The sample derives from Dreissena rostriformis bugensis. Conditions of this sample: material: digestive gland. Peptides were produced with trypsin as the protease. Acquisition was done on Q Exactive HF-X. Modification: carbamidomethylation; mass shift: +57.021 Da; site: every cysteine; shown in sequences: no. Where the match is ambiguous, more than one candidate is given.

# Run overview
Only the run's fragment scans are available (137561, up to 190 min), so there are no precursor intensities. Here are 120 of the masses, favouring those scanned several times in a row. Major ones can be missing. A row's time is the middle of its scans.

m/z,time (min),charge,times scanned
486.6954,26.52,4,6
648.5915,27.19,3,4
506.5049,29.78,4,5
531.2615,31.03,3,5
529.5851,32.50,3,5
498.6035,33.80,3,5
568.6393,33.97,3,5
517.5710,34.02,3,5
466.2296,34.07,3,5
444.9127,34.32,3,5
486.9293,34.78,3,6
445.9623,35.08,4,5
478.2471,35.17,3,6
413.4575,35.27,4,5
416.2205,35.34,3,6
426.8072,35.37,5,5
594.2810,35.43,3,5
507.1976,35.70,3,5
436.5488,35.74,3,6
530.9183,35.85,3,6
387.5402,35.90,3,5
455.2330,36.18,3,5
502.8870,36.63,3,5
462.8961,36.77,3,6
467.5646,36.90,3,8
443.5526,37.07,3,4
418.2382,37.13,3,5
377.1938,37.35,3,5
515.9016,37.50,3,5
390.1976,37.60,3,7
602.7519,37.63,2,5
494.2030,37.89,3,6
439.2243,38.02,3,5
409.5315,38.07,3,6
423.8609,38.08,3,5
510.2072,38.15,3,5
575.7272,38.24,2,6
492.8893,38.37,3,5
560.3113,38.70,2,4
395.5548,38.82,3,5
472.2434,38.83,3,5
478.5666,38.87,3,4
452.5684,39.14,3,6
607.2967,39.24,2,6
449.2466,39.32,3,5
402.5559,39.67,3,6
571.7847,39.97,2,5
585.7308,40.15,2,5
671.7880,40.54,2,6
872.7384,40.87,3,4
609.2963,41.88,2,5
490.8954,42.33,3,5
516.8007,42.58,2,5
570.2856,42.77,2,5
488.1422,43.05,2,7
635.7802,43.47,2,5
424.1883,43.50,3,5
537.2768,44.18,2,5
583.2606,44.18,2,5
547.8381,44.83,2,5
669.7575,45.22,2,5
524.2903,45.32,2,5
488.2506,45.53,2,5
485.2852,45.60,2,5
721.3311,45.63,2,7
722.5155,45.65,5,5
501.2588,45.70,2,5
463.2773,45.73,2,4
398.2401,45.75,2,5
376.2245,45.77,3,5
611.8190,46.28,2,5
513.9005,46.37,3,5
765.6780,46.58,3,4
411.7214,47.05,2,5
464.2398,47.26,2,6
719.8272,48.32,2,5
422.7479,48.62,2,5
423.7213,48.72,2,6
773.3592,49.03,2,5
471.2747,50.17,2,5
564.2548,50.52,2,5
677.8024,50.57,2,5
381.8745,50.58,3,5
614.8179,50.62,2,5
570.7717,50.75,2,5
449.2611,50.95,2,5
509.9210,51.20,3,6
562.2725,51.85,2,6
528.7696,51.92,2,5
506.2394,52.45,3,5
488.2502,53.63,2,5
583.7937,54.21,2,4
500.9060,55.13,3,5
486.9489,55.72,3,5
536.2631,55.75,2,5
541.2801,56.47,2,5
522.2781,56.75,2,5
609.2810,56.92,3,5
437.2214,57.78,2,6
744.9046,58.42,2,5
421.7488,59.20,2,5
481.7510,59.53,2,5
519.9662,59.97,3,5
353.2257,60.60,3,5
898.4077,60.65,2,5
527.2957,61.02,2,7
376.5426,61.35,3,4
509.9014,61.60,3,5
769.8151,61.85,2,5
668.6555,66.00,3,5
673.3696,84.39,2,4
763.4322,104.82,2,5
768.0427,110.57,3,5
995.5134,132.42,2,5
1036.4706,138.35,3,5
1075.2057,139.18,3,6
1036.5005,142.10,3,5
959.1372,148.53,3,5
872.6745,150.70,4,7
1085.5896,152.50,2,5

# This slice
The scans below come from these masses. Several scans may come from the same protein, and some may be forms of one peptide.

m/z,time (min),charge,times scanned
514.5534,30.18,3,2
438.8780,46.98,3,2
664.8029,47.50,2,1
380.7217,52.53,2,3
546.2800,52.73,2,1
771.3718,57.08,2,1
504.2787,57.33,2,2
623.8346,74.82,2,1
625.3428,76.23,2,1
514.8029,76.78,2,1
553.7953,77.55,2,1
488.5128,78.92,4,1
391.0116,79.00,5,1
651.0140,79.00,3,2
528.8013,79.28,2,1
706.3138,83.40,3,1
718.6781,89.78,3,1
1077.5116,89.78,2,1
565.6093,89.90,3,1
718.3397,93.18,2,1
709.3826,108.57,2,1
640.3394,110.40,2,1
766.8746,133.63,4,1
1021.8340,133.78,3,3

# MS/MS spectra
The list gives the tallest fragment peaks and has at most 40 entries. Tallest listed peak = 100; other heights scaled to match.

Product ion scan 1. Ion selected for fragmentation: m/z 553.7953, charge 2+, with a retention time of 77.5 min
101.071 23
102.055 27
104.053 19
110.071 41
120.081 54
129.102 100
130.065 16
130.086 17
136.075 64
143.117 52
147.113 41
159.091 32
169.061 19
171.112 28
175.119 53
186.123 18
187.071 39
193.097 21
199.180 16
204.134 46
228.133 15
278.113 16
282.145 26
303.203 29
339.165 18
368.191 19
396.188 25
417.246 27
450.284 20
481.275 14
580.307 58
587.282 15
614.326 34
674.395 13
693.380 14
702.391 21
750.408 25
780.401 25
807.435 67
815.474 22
Possible identities: {"EGLGGIYNVGK": 0.99}
From: Cytosol aminopeptidase domain-containing protein (DPMN_170265, A0A9D4DXI0, Dreissena polymorpha)
Ion assignments:
m/z 129.102: y1-18
m/z 807.435: y8
m/z 136.075: Imm-Y
m/z 580.307: y5
m/z 143.117: internal-GL-28
m/z 204.134: y2
m/z 147.113: y1
m/z 187.071: b2
m/z 303.203: y3
m/z 171.112: internal-GL
m/z 102.055: a1
m/z 417.246: y4
m/z 282.145: b3-18
m/z 750.408: y7
m/z 396.188: b5-18
m/z 169.061: b2-18
m/z 339.165: b4-18
m/z 186.123: y2-18
m/z 130.086: y1-17
m/z 278.113: internal-YN
m/z 228.133: internal-GLG

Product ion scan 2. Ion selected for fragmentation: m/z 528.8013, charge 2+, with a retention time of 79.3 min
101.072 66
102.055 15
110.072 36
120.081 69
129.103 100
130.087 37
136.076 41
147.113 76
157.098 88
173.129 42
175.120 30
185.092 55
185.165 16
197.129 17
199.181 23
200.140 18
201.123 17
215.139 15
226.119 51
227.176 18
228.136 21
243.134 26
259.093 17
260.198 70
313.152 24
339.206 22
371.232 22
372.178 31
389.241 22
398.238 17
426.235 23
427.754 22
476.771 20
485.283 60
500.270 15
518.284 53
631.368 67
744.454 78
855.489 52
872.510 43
Possible identities: {"SPQLIEELK": 0.99}
From: Class II aldolase/adducin N-terminal domain-containing protein (DPMN_165753, A0A9D4ITJ5, Dreissena polymorpha)
Ion assignments:
m/z 129.103: y1-18
m/z 157.098: a2
m/z 744.454: y6
m/z 147.113: y1
m/z 260.198: y2
m/z 631.368: y5
m/z 101.072: Imm-Q
m/z 485.283: y8^2
m/z 185.092: b2
m/z 518.284: y4
m/z 855.489: y7-17
m/z 226.119: internal-PQ
m/z 872.510: y7
m/z 130.087: y1-17
m/z 372.178: internal-IEE
m/z 243.134: internal-IE
m/z 313.152: b3
m/z 199.181: internal-LI-28
m/z 426.235: b4
m/z 427.754: y7-18^2
m/z 339.206: internal-PQL
m/z 389.241: y3
m/z 371.232: y3-18
m/z 476.771: y8-17^2
m/z 227.176: internal-LI
m/z 398.238: a4
m/z 259.093: internal-EE
m/z 215.139: internal-IE-28
m/z 500.270: y4-18
m/z 102.055: Imm-E

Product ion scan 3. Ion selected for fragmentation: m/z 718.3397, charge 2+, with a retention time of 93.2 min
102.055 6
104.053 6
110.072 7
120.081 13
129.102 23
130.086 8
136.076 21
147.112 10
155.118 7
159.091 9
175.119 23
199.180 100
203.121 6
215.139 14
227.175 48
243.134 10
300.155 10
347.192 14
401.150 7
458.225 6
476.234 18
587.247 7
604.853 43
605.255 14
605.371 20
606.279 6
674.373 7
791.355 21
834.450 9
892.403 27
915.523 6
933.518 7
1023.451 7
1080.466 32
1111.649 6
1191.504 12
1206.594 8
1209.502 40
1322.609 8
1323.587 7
Possible identities: {"ILEGMTWEEAEK": 0.99}
From: Class II aldolase/adducin N-terminal domain-containing protein (DPMN_165753, A0A9D4ITJ5, Dreissena polymorpha)
Ion assignments:
m/z 199.180: a2
m/z 227.175: b2
m/z 1209.502: y10
m/z 1080.466: y9
m/z 892.403: y7
m/z 129.102: y1-18
m/z 791.355: y6
m/z 476.234: y4
m/z 605.255: y10^2
m/z 215.139: internal-LE-28
m/z 347.192: y3
m/z 1191.504: y10-18
m/z 147.112: y1
m/z 243.134: internal-LE
m/z 300.155: internal-LEG
m/z 159.091: Imm-W
m/z 130.086: y1-17
m/z 1023.451: y8
m/z 104.053: Imm-M
m/z 458.225: y4-18
m/z 102.055: Imm-E

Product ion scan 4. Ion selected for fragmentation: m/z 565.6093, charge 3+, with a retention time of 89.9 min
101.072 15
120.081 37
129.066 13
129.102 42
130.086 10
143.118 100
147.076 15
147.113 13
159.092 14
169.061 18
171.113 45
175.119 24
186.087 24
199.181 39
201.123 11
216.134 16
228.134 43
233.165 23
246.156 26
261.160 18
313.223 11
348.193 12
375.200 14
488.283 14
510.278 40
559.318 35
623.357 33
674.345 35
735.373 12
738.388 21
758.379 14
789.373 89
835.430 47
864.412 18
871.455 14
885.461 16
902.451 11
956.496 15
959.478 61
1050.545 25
Possible identities: {"ILEGMTWEEAEKMK": 0.60}
From: Class II aldolase/adducin N-terminal domain-containing protein (DPMN_165753, A0A9D4ITJ5, Dreissena polymorpha), if the peptide is right
Ion assignments:
m/z 129.102: y1-18
m/z 199.181: a2
m/z 864.412: y7
m/z 159.092: Imm-W
m/z 147.113: y1
m/z 735.373: y6
m/z 130.086: y1-17
Apparently also in the isolation window: AGQQGLSVAFDLPTHR [z=3] - b2 129.066, y1 175.119, y4 510.278, y6 738.388, y7 885.461, y8 956.496

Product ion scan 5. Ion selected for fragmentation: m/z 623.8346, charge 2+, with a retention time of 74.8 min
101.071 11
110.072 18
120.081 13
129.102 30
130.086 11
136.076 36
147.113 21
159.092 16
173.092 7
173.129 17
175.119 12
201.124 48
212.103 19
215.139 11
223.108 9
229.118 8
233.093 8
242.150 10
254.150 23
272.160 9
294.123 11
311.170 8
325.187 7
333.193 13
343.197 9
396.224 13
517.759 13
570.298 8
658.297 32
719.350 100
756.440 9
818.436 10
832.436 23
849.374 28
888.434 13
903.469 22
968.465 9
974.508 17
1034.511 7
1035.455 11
Possible identities: {"ATVAALPLSCSR at M+1": 0.99}
From: Cytosol aminopeptidase domain-containing protein (DPMN_170265, A0A9D4DXI0, Dreissena polymorpha)
Ion assignments:
m/z 719.350: y6
m/z 254.150: b3-18
m/z 832.436: y7
m/z 903.469: y8
m/z 974.508: y9
m/z 396.224: b5-18
m/z 175.119: y1
m/z 242.150: internal-VAA
m/z 343.197: b4
m/z 272.160: b3
m/z 173.092: b2
m/z 325.187: b4-18

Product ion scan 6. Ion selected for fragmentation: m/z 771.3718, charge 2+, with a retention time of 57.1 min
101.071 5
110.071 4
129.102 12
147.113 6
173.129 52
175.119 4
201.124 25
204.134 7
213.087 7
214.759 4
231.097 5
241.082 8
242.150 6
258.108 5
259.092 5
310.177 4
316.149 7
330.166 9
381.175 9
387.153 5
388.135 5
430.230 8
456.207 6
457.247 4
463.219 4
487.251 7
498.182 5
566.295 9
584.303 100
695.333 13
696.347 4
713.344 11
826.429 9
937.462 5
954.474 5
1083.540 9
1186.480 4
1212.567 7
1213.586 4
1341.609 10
Possible identities: {"TVEEEQLEPGPEGK": 0.99}
From: Class II aldolase/adducin N-terminal domain-containing protein (DPMN_165753, A0A9D4ITJ5, Dreissena polymorpha)
Ion assignments:
m/z 584.303: y6
m/z 173.129: a2
m/z 201.124: b2
m/z 695.333: y7-18
m/z 129.102: y1-18
m/z 713.344: y7
m/z 1341.609: y12
m/z 826.429: y8
m/z 1083.540: y10
m/z 566.295: y6-18
m/z 381.175: internal-EPGP
m/z 330.166: b3
m/z 241.082: internal-EE-18
m/z 430.230: y4
m/z 1212.567: y11
m/z 316.149: y3-17
m/z 204.134: y2
m/z 487.251: y5
m/z 242.150: internal-QL
m/z 147.113: y1
m/z 387.153: internal-EEQ
m/z 259.092: internal-EE
m/z 101.071: Imm-Q
m/z 937.462: y9-17
m/z 954.474: y9
m/z 231.097: internal-EE-28
m/z 258.108: internal-EQ
m/z 388.135: internal-EEE

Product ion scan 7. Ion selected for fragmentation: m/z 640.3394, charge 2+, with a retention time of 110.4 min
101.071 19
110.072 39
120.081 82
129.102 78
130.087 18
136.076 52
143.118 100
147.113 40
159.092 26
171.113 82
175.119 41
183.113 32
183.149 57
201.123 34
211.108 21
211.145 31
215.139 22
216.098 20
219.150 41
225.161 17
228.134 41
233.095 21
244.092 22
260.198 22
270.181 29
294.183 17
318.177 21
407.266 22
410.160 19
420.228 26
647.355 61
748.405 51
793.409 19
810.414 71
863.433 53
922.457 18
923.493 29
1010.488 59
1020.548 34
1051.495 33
Possible identities: {"GIVFDTGGLCIK": 0.99}
From: Cytosol aminopeptidase domain-containing protein (DPMN_170265, A0A9D4DXI0, Dreissena polymorpha)
Ion assignments:
m/z 143.118: a2
m/z 120.081: Imm-F
m/z 171.113: b2
m/z 129.102: y1-18
m/z 647.355: y6
m/z 1010.488: y9
m/z 863.433: y8
m/z 748.405: y7
m/z 228.134: internal-GGL
m/z 147.113: y1
m/z 270.181: b3
m/z 420.228: y3
m/z 260.198: y2
m/z 216.098: internal-TGG
m/z 130.087: y1-17

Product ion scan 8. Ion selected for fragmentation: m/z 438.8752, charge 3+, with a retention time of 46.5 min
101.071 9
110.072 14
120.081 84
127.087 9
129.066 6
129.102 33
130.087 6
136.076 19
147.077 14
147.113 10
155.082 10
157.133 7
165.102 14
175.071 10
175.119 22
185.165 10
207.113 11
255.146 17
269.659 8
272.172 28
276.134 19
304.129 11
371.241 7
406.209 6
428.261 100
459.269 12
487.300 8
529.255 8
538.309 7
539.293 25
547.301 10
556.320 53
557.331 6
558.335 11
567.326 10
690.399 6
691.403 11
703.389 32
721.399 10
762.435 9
Possible identities: {"VDMASPSHISDR": 0.45}
From: Cytosol aminopeptidase domain-containing protein (DPMN_170265, A0A9D4DXI0, Dreissena polymorpha), if the peptide is right
Ion assignments:
m/z 175.119: y1
m/z 110.072: Imm-H
m/z 406.209: y7^2

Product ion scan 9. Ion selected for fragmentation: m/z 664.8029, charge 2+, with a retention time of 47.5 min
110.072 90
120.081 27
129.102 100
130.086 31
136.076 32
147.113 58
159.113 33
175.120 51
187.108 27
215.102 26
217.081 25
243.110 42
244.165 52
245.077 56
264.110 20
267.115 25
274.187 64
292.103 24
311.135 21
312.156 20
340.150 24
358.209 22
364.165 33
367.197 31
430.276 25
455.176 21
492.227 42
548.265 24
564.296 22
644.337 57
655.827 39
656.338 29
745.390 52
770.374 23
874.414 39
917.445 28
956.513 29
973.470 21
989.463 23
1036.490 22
Possible identities: {"(pyro)-QEVDETGTQNPK": 0.99}
From: Class II aldolase/adducin N-terminal domain-containing protein (DPMN_165753, A0A9D4ITJ5, Dreissena polymorpha)
Ion assignments:
m/z 129.102: y1-18
m/z 147.113: y1
m/z 644.337: y6
m/z 745.390: y7
m/z 244.165: y2
m/z 130.086: y1-17
m/z 340.150: b3
m/z 989.463: y9
m/z 358.209: y3
m/z 455.176: b4
m/z 312.156: a3

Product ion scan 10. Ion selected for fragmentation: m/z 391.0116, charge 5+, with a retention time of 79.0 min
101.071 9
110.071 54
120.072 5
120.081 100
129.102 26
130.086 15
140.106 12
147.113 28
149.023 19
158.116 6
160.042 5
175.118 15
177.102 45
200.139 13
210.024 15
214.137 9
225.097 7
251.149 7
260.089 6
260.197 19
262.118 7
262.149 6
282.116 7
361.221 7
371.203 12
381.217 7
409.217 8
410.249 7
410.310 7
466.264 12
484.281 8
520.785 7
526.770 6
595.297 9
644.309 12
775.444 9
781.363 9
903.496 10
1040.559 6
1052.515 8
Possible identities: {"AGFNLHSAIHQFRPDIK": 0.90}
From: Class II aldolase/adducin N-terminal domain-containing protein (DPMN_165753, A0A9D4ITJ5, Dreissena polymorpha)
Ion assignments:
m/z 120.081: Imm-F
m/z 110.071: Imm-H
m/z 147.113: y1
m/z 129.102: y1-18
m/z 260.197: y2
m/z 130.086: y1-17
m/z 903.496: y7
m/z 101.071: a2
m/z 775.444: y6
m/z 781.363: b8-17
m/z 409.217: internal-LHSA
m/z 251.149: internal-LH
m/z 262.118: internal-FN
m/z 225.097: internal-HS
m/z 520.785: y8^2
m/z 1040.559: y8

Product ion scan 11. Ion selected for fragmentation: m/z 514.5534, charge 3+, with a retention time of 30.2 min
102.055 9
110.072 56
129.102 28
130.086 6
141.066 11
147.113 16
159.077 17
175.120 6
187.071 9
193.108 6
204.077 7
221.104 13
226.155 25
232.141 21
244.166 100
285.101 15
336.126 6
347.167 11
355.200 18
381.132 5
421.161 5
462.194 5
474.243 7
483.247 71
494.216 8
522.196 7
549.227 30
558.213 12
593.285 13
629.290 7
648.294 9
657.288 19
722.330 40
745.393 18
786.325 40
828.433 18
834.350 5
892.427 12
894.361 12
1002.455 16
Possible identities: {"GEESHPAADVSDDGR": 0.99}
From: Class II aldolase/adducin N-terminal domain-containing protein (DPMN_165753, A0A9D4ITJ5, Dreissena polymorpha)
Ion assignments:
m/z 110.072: Imm-H
m/z 549.227: y5
m/z 232.141: y2
m/z 159.077: a2
m/z 1002.455: y10
m/z 894.361: b9
m/z 347.167: y3
m/z 187.071: b2
m/z 102.055: Imm-E
m/z 648.294: y6
m/z 522.196: b5-18
m/z 175.120: y1
m/z 462.194: y4
m/z 834.350: y8

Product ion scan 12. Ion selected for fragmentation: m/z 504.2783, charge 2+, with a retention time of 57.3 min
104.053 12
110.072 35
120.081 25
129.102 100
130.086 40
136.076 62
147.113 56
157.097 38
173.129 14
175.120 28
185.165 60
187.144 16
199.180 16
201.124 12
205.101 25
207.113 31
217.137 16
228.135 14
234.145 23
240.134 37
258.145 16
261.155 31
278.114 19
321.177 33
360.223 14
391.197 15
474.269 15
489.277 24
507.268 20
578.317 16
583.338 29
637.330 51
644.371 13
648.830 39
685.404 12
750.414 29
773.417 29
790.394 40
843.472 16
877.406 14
Possible identities: {"GSIIYNVNK": 0.99}
From: phosphoinositide phospholipase C (DPMN_174369, A0A9D4E664, Dreissena polymorpha)
Ion assignments:
m/z 129.102: y1-18
m/z 136.076: Imm-Y
m/z 147.113: y1
m/z 637.330: y5
m/z 130.086: y1-17
m/z 240.134: b3-18
m/z 261.155: y2
m/z 750.414: y6
m/z 258.145: b3
m/z 474.269: y4
m/z 391.197: internal-IYN
m/z 360.223: y3

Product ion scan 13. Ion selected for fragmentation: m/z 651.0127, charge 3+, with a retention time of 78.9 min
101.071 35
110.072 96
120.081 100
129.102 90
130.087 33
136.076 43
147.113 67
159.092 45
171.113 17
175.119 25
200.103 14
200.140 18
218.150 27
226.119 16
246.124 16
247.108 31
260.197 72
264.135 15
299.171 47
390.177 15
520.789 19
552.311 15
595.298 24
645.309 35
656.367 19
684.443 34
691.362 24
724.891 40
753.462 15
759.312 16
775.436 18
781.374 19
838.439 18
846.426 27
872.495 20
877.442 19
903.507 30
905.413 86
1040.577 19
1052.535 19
The same neutral mass as scan 10, in a different charge state and at about the same time. Recurring here: scan 10's y1, y2, y6, y7, y8 and y8^2.
Possible identities: {"AGFNLHSAIHQFRPDIK": 0.99}
From: Class II aldolase/adducin N-terminal domain-containing protein (DPMN_165753, A0A9D4ITJ5, Dreissena polymorpha)
Ion assignments:
m/z 120.081: Imm-F
m/z 110.072: Imm-H
m/z 129.102: y1-18
m/z 260.197: y2
m/z 147.113: y1
m/z 724.891: y12^2
m/z 101.071: a2
m/z 130.087: y1-17
m/z 903.507: y7
m/z 846.426: b15^2
m/z 1040.577: y8
m/z 656.367: y11^2
m/z 781.374: b8-17
m/z 520.789: y8^2
m/z 775.436: y6
m/z 390.177: b4

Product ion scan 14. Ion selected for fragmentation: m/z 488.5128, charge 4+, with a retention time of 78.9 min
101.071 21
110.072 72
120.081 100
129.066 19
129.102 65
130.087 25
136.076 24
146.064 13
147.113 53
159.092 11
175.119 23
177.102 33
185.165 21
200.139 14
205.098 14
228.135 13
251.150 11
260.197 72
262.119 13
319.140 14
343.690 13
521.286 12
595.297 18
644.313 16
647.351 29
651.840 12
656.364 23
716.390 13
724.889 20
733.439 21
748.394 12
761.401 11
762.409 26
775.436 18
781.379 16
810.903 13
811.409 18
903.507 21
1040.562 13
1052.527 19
The same neutral mass as scan 10, at another charge and at about the same time. Recurring here: scan 10's y1, y2, y6, y7 and y8.
Possible identities: {"AGFNLHSAIHQFRPDIK": 0.99}
From: Class II aldolase/adducin N-terminal domain-containing protein (DPMN_165753, A0A9D4ITJ5, Dreissena polymorpha)
Ion assignments:
m/z 120.081: Imm-F
m/z 110.072: Imm-H
m/z 260.197: y2
m/z 129.102: y1-18
m/z 147.113: y1
m/z 177.102: internal-GF-28
m/z 647.351: y11-18^2
m/z 130.087: y1-17
m/z 656.364: y11^2
m/z 903.507: y7
m/z 101.071: a2
m/z 724.889: y12^2
m/z 129.066: b2
m/z 775.436: y6
m/z 200.139: internal-NL-28
m/z 205.098: internal-GF
m/z 319.140: internal-GFN
m/z 1040.562: y8
m/z 262.119: internal-FN
m/z 228.135: internal-NL
m/z 521.286: y13^3
m/z 251.150: internal-LH

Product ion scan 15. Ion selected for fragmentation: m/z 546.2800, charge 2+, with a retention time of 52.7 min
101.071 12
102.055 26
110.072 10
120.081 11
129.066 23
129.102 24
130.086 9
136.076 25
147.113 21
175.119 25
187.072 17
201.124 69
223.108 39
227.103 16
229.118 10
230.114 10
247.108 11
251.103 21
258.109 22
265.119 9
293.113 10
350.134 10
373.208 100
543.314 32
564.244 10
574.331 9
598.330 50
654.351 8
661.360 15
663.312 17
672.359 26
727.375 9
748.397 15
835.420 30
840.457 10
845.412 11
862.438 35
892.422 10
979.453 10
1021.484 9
Possible identities: {"DINSSTNALR at M+1": 0.99}
From: RRM domain-containing protein (DPMN_011641, A0A9D4S238, Dreissena polymorpha)
Ion assignments:
m/z 201.124: a2
m/z 862.438: y8
m/z 175.119: y1
m/z 748.397: y7
m/z 661.360: y6
m/z 845.412: y8-17
m/z 229.118: b2
m/z 574.331: y5

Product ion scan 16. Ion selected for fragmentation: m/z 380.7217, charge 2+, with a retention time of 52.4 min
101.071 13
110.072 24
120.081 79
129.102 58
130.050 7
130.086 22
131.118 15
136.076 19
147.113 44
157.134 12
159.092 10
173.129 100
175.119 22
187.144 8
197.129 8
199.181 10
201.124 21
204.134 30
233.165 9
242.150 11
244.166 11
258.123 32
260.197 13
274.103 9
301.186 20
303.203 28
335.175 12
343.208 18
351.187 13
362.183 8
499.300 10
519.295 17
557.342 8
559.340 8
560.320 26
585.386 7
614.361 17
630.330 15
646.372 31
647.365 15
Possible identities: {"TVAWVGK": 0.90}
From: Cytosol aminopeptidase domain-containing protein (DPMN_170265, A0A9D4DXI0, Dreissena polymorpha)
Ion assignments:
m/z 173.129: a2
m/z 129.102: y1-18
m/z 147.113: y1
m/z 204.134: y2
m/z 303.203: y3
m/z 560.320: y5
m/z 130.086: y1-17
m/z 201.124: b2
m/z 244.166: a3
m/z 159.092: Imm-W

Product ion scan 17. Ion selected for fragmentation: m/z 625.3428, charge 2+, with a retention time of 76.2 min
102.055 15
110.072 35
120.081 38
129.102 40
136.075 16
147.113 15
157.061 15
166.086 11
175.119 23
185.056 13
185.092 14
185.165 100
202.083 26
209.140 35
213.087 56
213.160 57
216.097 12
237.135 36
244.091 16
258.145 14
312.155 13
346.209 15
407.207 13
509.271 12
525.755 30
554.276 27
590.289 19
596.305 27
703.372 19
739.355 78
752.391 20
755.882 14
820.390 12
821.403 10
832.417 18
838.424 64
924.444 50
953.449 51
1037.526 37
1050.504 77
Possible identities: {"LVLGDGVSYAQK": 0.99}
From: Cytosol aminopeptidase domain-containing protein (DPMN_170265, A0A9D4DXI0, Dreissena polymorpha)
Ion assignments:
m/z 185.165: a2
m/z 213.160: b2
m/z 924.444: y9
m/z 129.102: y1-18
m/z 1037.526: y10
m/z 596.305: y5
m/z 752.391: y7
m/z 136.075: Imm-Y
m/z 147.113: y1
m/z 346.209: y3
m/z 258.145: y2-17
m/z 509.271: y4
Apparently also in the isolation window: SNPDVNAFMTR [z=2] - y1 175.119, b2 202.083, y3 407.207, y4 554.276, y6 739.355, y7 838.424, y8 953.449, y9 1050.504

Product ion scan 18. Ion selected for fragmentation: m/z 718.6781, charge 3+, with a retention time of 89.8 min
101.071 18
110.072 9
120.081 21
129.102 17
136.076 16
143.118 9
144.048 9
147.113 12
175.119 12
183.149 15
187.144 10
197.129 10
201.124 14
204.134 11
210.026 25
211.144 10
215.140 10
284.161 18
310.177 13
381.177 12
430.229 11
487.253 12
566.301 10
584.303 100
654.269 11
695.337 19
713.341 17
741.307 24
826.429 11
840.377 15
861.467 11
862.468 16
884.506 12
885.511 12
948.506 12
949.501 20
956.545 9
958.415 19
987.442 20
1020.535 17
Against scan 6, this peptide measures about 612.28 Da heavier. Shared peaks include that scan's y1, y2, y4, y5, y6, y7 and y8.
Possible identities: {"GAQDGLATVEEEQLEPGPEGK": 0.90}
From: Class II aldolase/adducin N-terminal domain-containing protein (DPMN_165753, A0A9D4ITJ5, Dreissena polymorpha)
Ion assignments:
m/z 584.303: y6
m/z 695.337: y7-18
m/z 101.071: a2
m/z 713.341: y7
m/z 129.102: y1-18
m/z 147.113: y1
m/z 487.253: y5
m/z 381.177: internal-EPGP
m/z 430.229: y4
m/z 204.134: y2
m/z 826.429: y8
Apparently also in the isolation window: GICFHSQQPLFVSGGDDYK [z=3] - y2 310.177, y6 654.269, y7 741.307, y8 840.377, b8 958.415, y9 987.442

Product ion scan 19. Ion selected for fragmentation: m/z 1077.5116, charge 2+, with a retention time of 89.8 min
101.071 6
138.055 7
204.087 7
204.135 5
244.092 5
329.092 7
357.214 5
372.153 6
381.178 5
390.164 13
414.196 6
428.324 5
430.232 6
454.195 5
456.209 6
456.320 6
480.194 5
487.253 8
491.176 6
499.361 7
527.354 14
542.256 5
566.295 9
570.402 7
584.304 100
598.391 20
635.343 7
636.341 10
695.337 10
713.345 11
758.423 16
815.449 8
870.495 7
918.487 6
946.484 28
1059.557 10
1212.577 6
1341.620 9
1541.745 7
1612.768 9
Same neutral mass as scan 18, at another charge and at about the same time. Shared peaks include that scan's y2, y4, y5, y6 and y7.
Possible identities: {"GAQDGLATVEEEQLEPGPEGK": 0.99}
From: Class II aldolase/adducin N-terminal domain-containing protein (DPMN_165753, A0A9D4ITJ5, Dreissena polymorpha)
Ion assignments:
m/z 584.304: y6
m/z 713.345: y7
m/z 695.337: y7-18
m/z 1341.620: y12
m/z 566.295: y6-18
m/z 1612.768: y15
m/z 487.253: y5
m/z 1541.745: y14
m/z 414.196: internal-QDGL
m/z 101.071: a2
m/z 430.232: y4
m/z 372.153: b4
m/z 1212.577: y11
m/z 204.135: y2
m/z 381.178: internal-EPGP
m/z 244.092: internal-QD
m/z 542.256: b6

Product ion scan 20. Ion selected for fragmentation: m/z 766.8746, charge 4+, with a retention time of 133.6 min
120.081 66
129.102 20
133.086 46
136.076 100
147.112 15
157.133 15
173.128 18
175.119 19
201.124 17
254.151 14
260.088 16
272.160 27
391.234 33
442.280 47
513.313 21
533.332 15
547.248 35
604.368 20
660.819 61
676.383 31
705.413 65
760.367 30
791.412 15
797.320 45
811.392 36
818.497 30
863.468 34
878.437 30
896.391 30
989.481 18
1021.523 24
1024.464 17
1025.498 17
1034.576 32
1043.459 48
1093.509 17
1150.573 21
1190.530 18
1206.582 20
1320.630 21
Possible identities: {"VSQDHEHFLINPFGMN(deam)YSEITASSLVK": 0.55, "VSQDHEHFLINPFGMNYSEITASSLVK at M+1": 0.35}
From: Class II aldolase/adducin N-terminal domain-containing protein (DPMN_165753, A0A9D4ITJ5, Dreissena polymorpha)
Ion assignments (first sequence):
m/z 136.076: Imm-Y
m/z 120.081: Imm-F
m/z 705.413: y7
m/z 660.819: b11^2
m/z 811.392: b14^2
m/z 547.248: b9^2
m/z 1034.576: y10
m/z 818.497: y8
m/z 1320.630: b11
m/z 604.368: y6
m/z 1206.582: b10
m/z 129.102: y1-18
m/z 173.128: internal-SL-28
m/z 1093.509: b9
m/z 201.124: internal-SL
m/z 533.332: y5
m/z 147.112: y1

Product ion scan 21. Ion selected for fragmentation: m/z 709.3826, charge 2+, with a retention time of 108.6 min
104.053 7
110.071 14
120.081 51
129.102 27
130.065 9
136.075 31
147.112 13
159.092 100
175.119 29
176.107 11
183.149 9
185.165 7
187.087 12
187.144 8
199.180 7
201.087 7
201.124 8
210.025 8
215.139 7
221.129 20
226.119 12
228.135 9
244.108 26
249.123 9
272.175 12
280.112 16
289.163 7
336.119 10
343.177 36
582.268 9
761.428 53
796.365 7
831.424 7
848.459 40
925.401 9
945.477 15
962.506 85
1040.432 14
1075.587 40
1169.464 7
Possible identities: {"VGWLNSPNVYIR": 0.90}
From: Class II aldolase/adducin N-terminal domain-containing protein (DPMN_165753, A0A9D4ITJ5, Dreissena polymorpha)
Ion assignments:
m/z 159.092: Imm-W
m/z 962.506: y8
m/z 761.428: y6
m/z 1075.587: y9
m/z 848.459: y7
m/z 343.177: b3
m/z 136.075: Imm-Y
m/z 175.119: y1
m/z 129.102: a2
m/z 244.108: internal-GW
m/z 945.477: y8-17
m/z 228.135: internal-LN

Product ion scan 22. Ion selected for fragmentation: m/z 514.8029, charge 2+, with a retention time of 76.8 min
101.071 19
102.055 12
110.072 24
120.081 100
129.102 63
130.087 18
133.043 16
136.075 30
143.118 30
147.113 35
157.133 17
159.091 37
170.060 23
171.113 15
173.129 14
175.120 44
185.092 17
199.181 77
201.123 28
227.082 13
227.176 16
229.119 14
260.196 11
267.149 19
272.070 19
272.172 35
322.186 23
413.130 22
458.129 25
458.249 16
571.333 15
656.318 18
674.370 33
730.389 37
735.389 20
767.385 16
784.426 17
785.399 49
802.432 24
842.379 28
Possible identities: {"IIQGEDLLK": 0.90}
From: Cytosol aminopeptidase domain-containing protein (DPMN_170265, A0A9D4DXI0, Dreissena polymorpha)
Ion assignments:
m/z 199.181: a2
m/z 129.102: y1-18
m/z 785.399: y7-17
m/z 147.113: y1
m/z 674.370: y6
m/z 802.432: y7
m/z 101.071: Imm-Q
m/z 656.318: b6
m/z 130.087: y1-17
m/z 784.426: y7-18
m/z 227.176: b2
m/z 102.055: Imm-E
m/z 260.196: y2

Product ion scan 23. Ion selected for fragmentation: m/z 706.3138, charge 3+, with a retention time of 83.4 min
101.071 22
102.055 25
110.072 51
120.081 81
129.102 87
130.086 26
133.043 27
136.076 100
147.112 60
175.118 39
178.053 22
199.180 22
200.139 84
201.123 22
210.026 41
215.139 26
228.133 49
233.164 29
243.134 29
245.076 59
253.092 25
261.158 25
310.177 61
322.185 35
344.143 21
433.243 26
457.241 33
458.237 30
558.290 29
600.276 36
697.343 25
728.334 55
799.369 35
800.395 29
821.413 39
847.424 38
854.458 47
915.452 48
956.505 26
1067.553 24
Possible identities: {"ALHDYQANCEDELTFYK": 0.99}
From: phosphoinositide phospholipase C (DPMN_174369, A0A9D4E664, Dreissena polymorpha)
Ion assignments:
m/z 136.076: Imm-Y
m/z 129.102: y1-18
m/z 120.081: Imm-F
m/z 310.177: y2
m/z 147.112: y1
m/z 245.076: internal-ED
m/z 728.334: b6
m/z 110.072: Imm-H
m/z 915.452: y7
m/z 600.276: b5
m/z 799.369: b7
m/z 322.185: b3
m/z 457.241: y3
m/z 558.290: y4
m/z 243.134: internal-EL
m/z 133.043: Imm-C(cam)
m/z 215.139: internal-LT
m/z 130.086: y1-17
m/z 253.092: internal-HD
m/z 102.055: Imm-E
m/z 101.071: Imm-Q

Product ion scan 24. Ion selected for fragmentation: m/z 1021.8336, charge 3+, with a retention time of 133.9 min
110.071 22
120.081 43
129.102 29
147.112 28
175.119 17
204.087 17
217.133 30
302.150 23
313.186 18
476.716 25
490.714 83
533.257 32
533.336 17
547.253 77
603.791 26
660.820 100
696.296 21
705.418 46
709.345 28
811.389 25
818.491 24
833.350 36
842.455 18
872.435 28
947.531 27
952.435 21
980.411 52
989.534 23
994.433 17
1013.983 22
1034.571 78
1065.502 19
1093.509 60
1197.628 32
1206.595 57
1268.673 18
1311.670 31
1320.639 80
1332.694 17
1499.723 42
Possible identities: {"VSQDHEHFLINPFGMNYSEITASSLVK": 0.99}
From: Class II aldolase/adducin N-terminal domain-containing protein (DPMN_165753, A0A9D4ITJ5, Dreissena polymorpha)
Ion assignments:
m/z 660.820: b11^2
m/z 490.714: b8^2
m/z 1320.639: b11
m/z 1034.571: y10
m/z 547.253: b9^2
m/z 1093.509: b9
m/z 1206.595: b10
m/z 980.411: b8
m/z 705.418: y7
m/z 120.081: Imm-F
m/z 1499.723: y14
m/z 833.350: b7
m/z 1197.628: y11
m/z 1311.670: y12
m/z 129.102: y1-18
m/z 872.435: y16^2
m/z 147.112: y1
m/z 709.345: b12^2
m/z 947.531: y9
m/z 603.791: b10^2
m/z 811.389: b14^2
m/z 818.491: y8
m/z 302.150: internal-PFG
m/z 110.071: Imm-H
m/z 696.296: b6
m/z 1065.502: a9
m/z 533.336: y5

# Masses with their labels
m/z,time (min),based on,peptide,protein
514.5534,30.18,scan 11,GEESHPAADVSDDGR,Class II aldolase/adducin N-terminal domain-containing protein (A0A9D4ITJ5)
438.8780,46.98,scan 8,VDMASPSHISDR (only a guess),"Cytosol aminopeptidase domain-containing protein (A0A9D4DXI0), if the peptide is right"
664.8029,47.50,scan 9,(pyro)-QEVDETGTQNPK,Class II aldolase/adducin N-terminal domain-containing protein (A0A9D4ITJ5)
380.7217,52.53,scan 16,TVAWVGK,Cytosol aminopeptidase domain-containing protein (A0A9D4DXI0)
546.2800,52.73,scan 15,DINSSTNALR at M+1,RRM domain-containing protein (A0A9D4S238)
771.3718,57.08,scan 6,TVEEEQLEPGPEGK,Class II aldolase/adducin N-terminal domain-containing protein (A0A9D4ITJ5)
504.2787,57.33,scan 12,GSIIYNVNK,phosphoinositide phospholipase C (A0A9D4E664)
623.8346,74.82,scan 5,ATVAALPLSCSR at M+1,Cytosol aminopeptidase domain-containing protein (A0A9D4DXI0)
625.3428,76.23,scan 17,LVLGDGVSYAQK,Cytosol aminopeptidase domain-containing protein (A0A9D4DXI0)
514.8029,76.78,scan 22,IIQGEDLLK,Cytosol aminopeptidase domain-containing protein (A0A9D4DXI0)
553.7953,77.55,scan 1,EGLGGIYNVGK,Cytosol aminopeptidase domain-containing protein (A0A9D4DXI0)
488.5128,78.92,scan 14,AGFNLHSAIHQFRPDIK,Class II aldolase/adducin N-terminal domain-containing protein (A0A9D4ITJ5)
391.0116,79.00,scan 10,AGFNLHSAIHQFRPDIK,Class II aldolase/adducin N-terminal domain-containing protein (A0A9D4ITJ5)
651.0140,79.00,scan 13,AGFNLHSAIHQFRPDIK,Class II aldolase/adducin N-terminal domain-containing protein (A0A9D4ITJ5)
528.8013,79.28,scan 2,SPQLIEELK,Class II aldolase/adducin N-terminal domain-containing protein (A0A9D4ITJ5)
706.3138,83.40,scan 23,ALHDYQANCEDELTFYK,phosphoinositide phospholipase C (A0A9D4E664)
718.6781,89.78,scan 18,GAQDGLATVEEEQLEPGPEGK,Class II aldolase/adducin N-terminal domain-containing protein (A0A9D4ITJ5)
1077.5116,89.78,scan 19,GAQDGLATVEEEQLEPGPEGK,Class II aldolase/adducin N-terminal domain-containing protein (A0A9D4ITJ5)
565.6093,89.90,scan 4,ILEGMTWEEAEKMK (uncertain),"Class II aldolase/adducin N-terminal domain-containing protein (A0A9D4ITJ5), if the peptide is right"
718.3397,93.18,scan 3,ILEGMTWEEAEK,Class II aldolase/adducin N-terminal domain-containing protein (A0A9D4ITJ5)
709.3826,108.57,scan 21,VGWLNSPNVYIR,Class II aldolase/adducin N-terminal domain-containing protein (A0A9D4ITJ5)
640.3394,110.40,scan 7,GIVFDTGGLCIK,Cytosol aminopeptidase domain-containing protein (A0A9D4DXI0)
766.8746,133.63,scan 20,VSQDHEHFLINPFGMN(deam)YSEITASSLVK (uncertain),Class II aldolase/adducin N-terminal domain-containing protein (A0A9D4ITJ5)
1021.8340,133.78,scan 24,VSQDHEHFLINPFGMNYSEITASSLVK,Class II aldolase/adducin N-terminal domain-containing protein (A0A9D4ITJ5)

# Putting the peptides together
- Scans 1, 5, 7, 16, 17 and 22: 6 peptides of Cytosol aminopeptidase domain-containing protein (DPMN_170265, A0A9D4DXI0, Dreissena polymorpha). These scans cover residues 73-84, 210-229, 250-268 and 343-354 of its 503 residues. Scan 8 may belong here too.
- Scans 2, 3, 6, 9, 10, 11, 13, 14, 18, 19, 20, 21 and 24: 9 peptides of Class II aldolase/adducin N-terminal domain-containing protein (DPMN_165753, A0A9D4ITJ5, Dreissena polymorpha). These scans cover residues 3-29, 49-65, 280-303, 365-376, 446-466, 481-495 and 569-577 of its 685 residues. Scan 4 may belong here too.
- Scans 12 and 23: 2 peptides of phosphoinositide phospholipase C (DPMN_174369, A0A9D4E664, Dreissena polymorpha). These scans cover residues 273-298 of its 477 residues.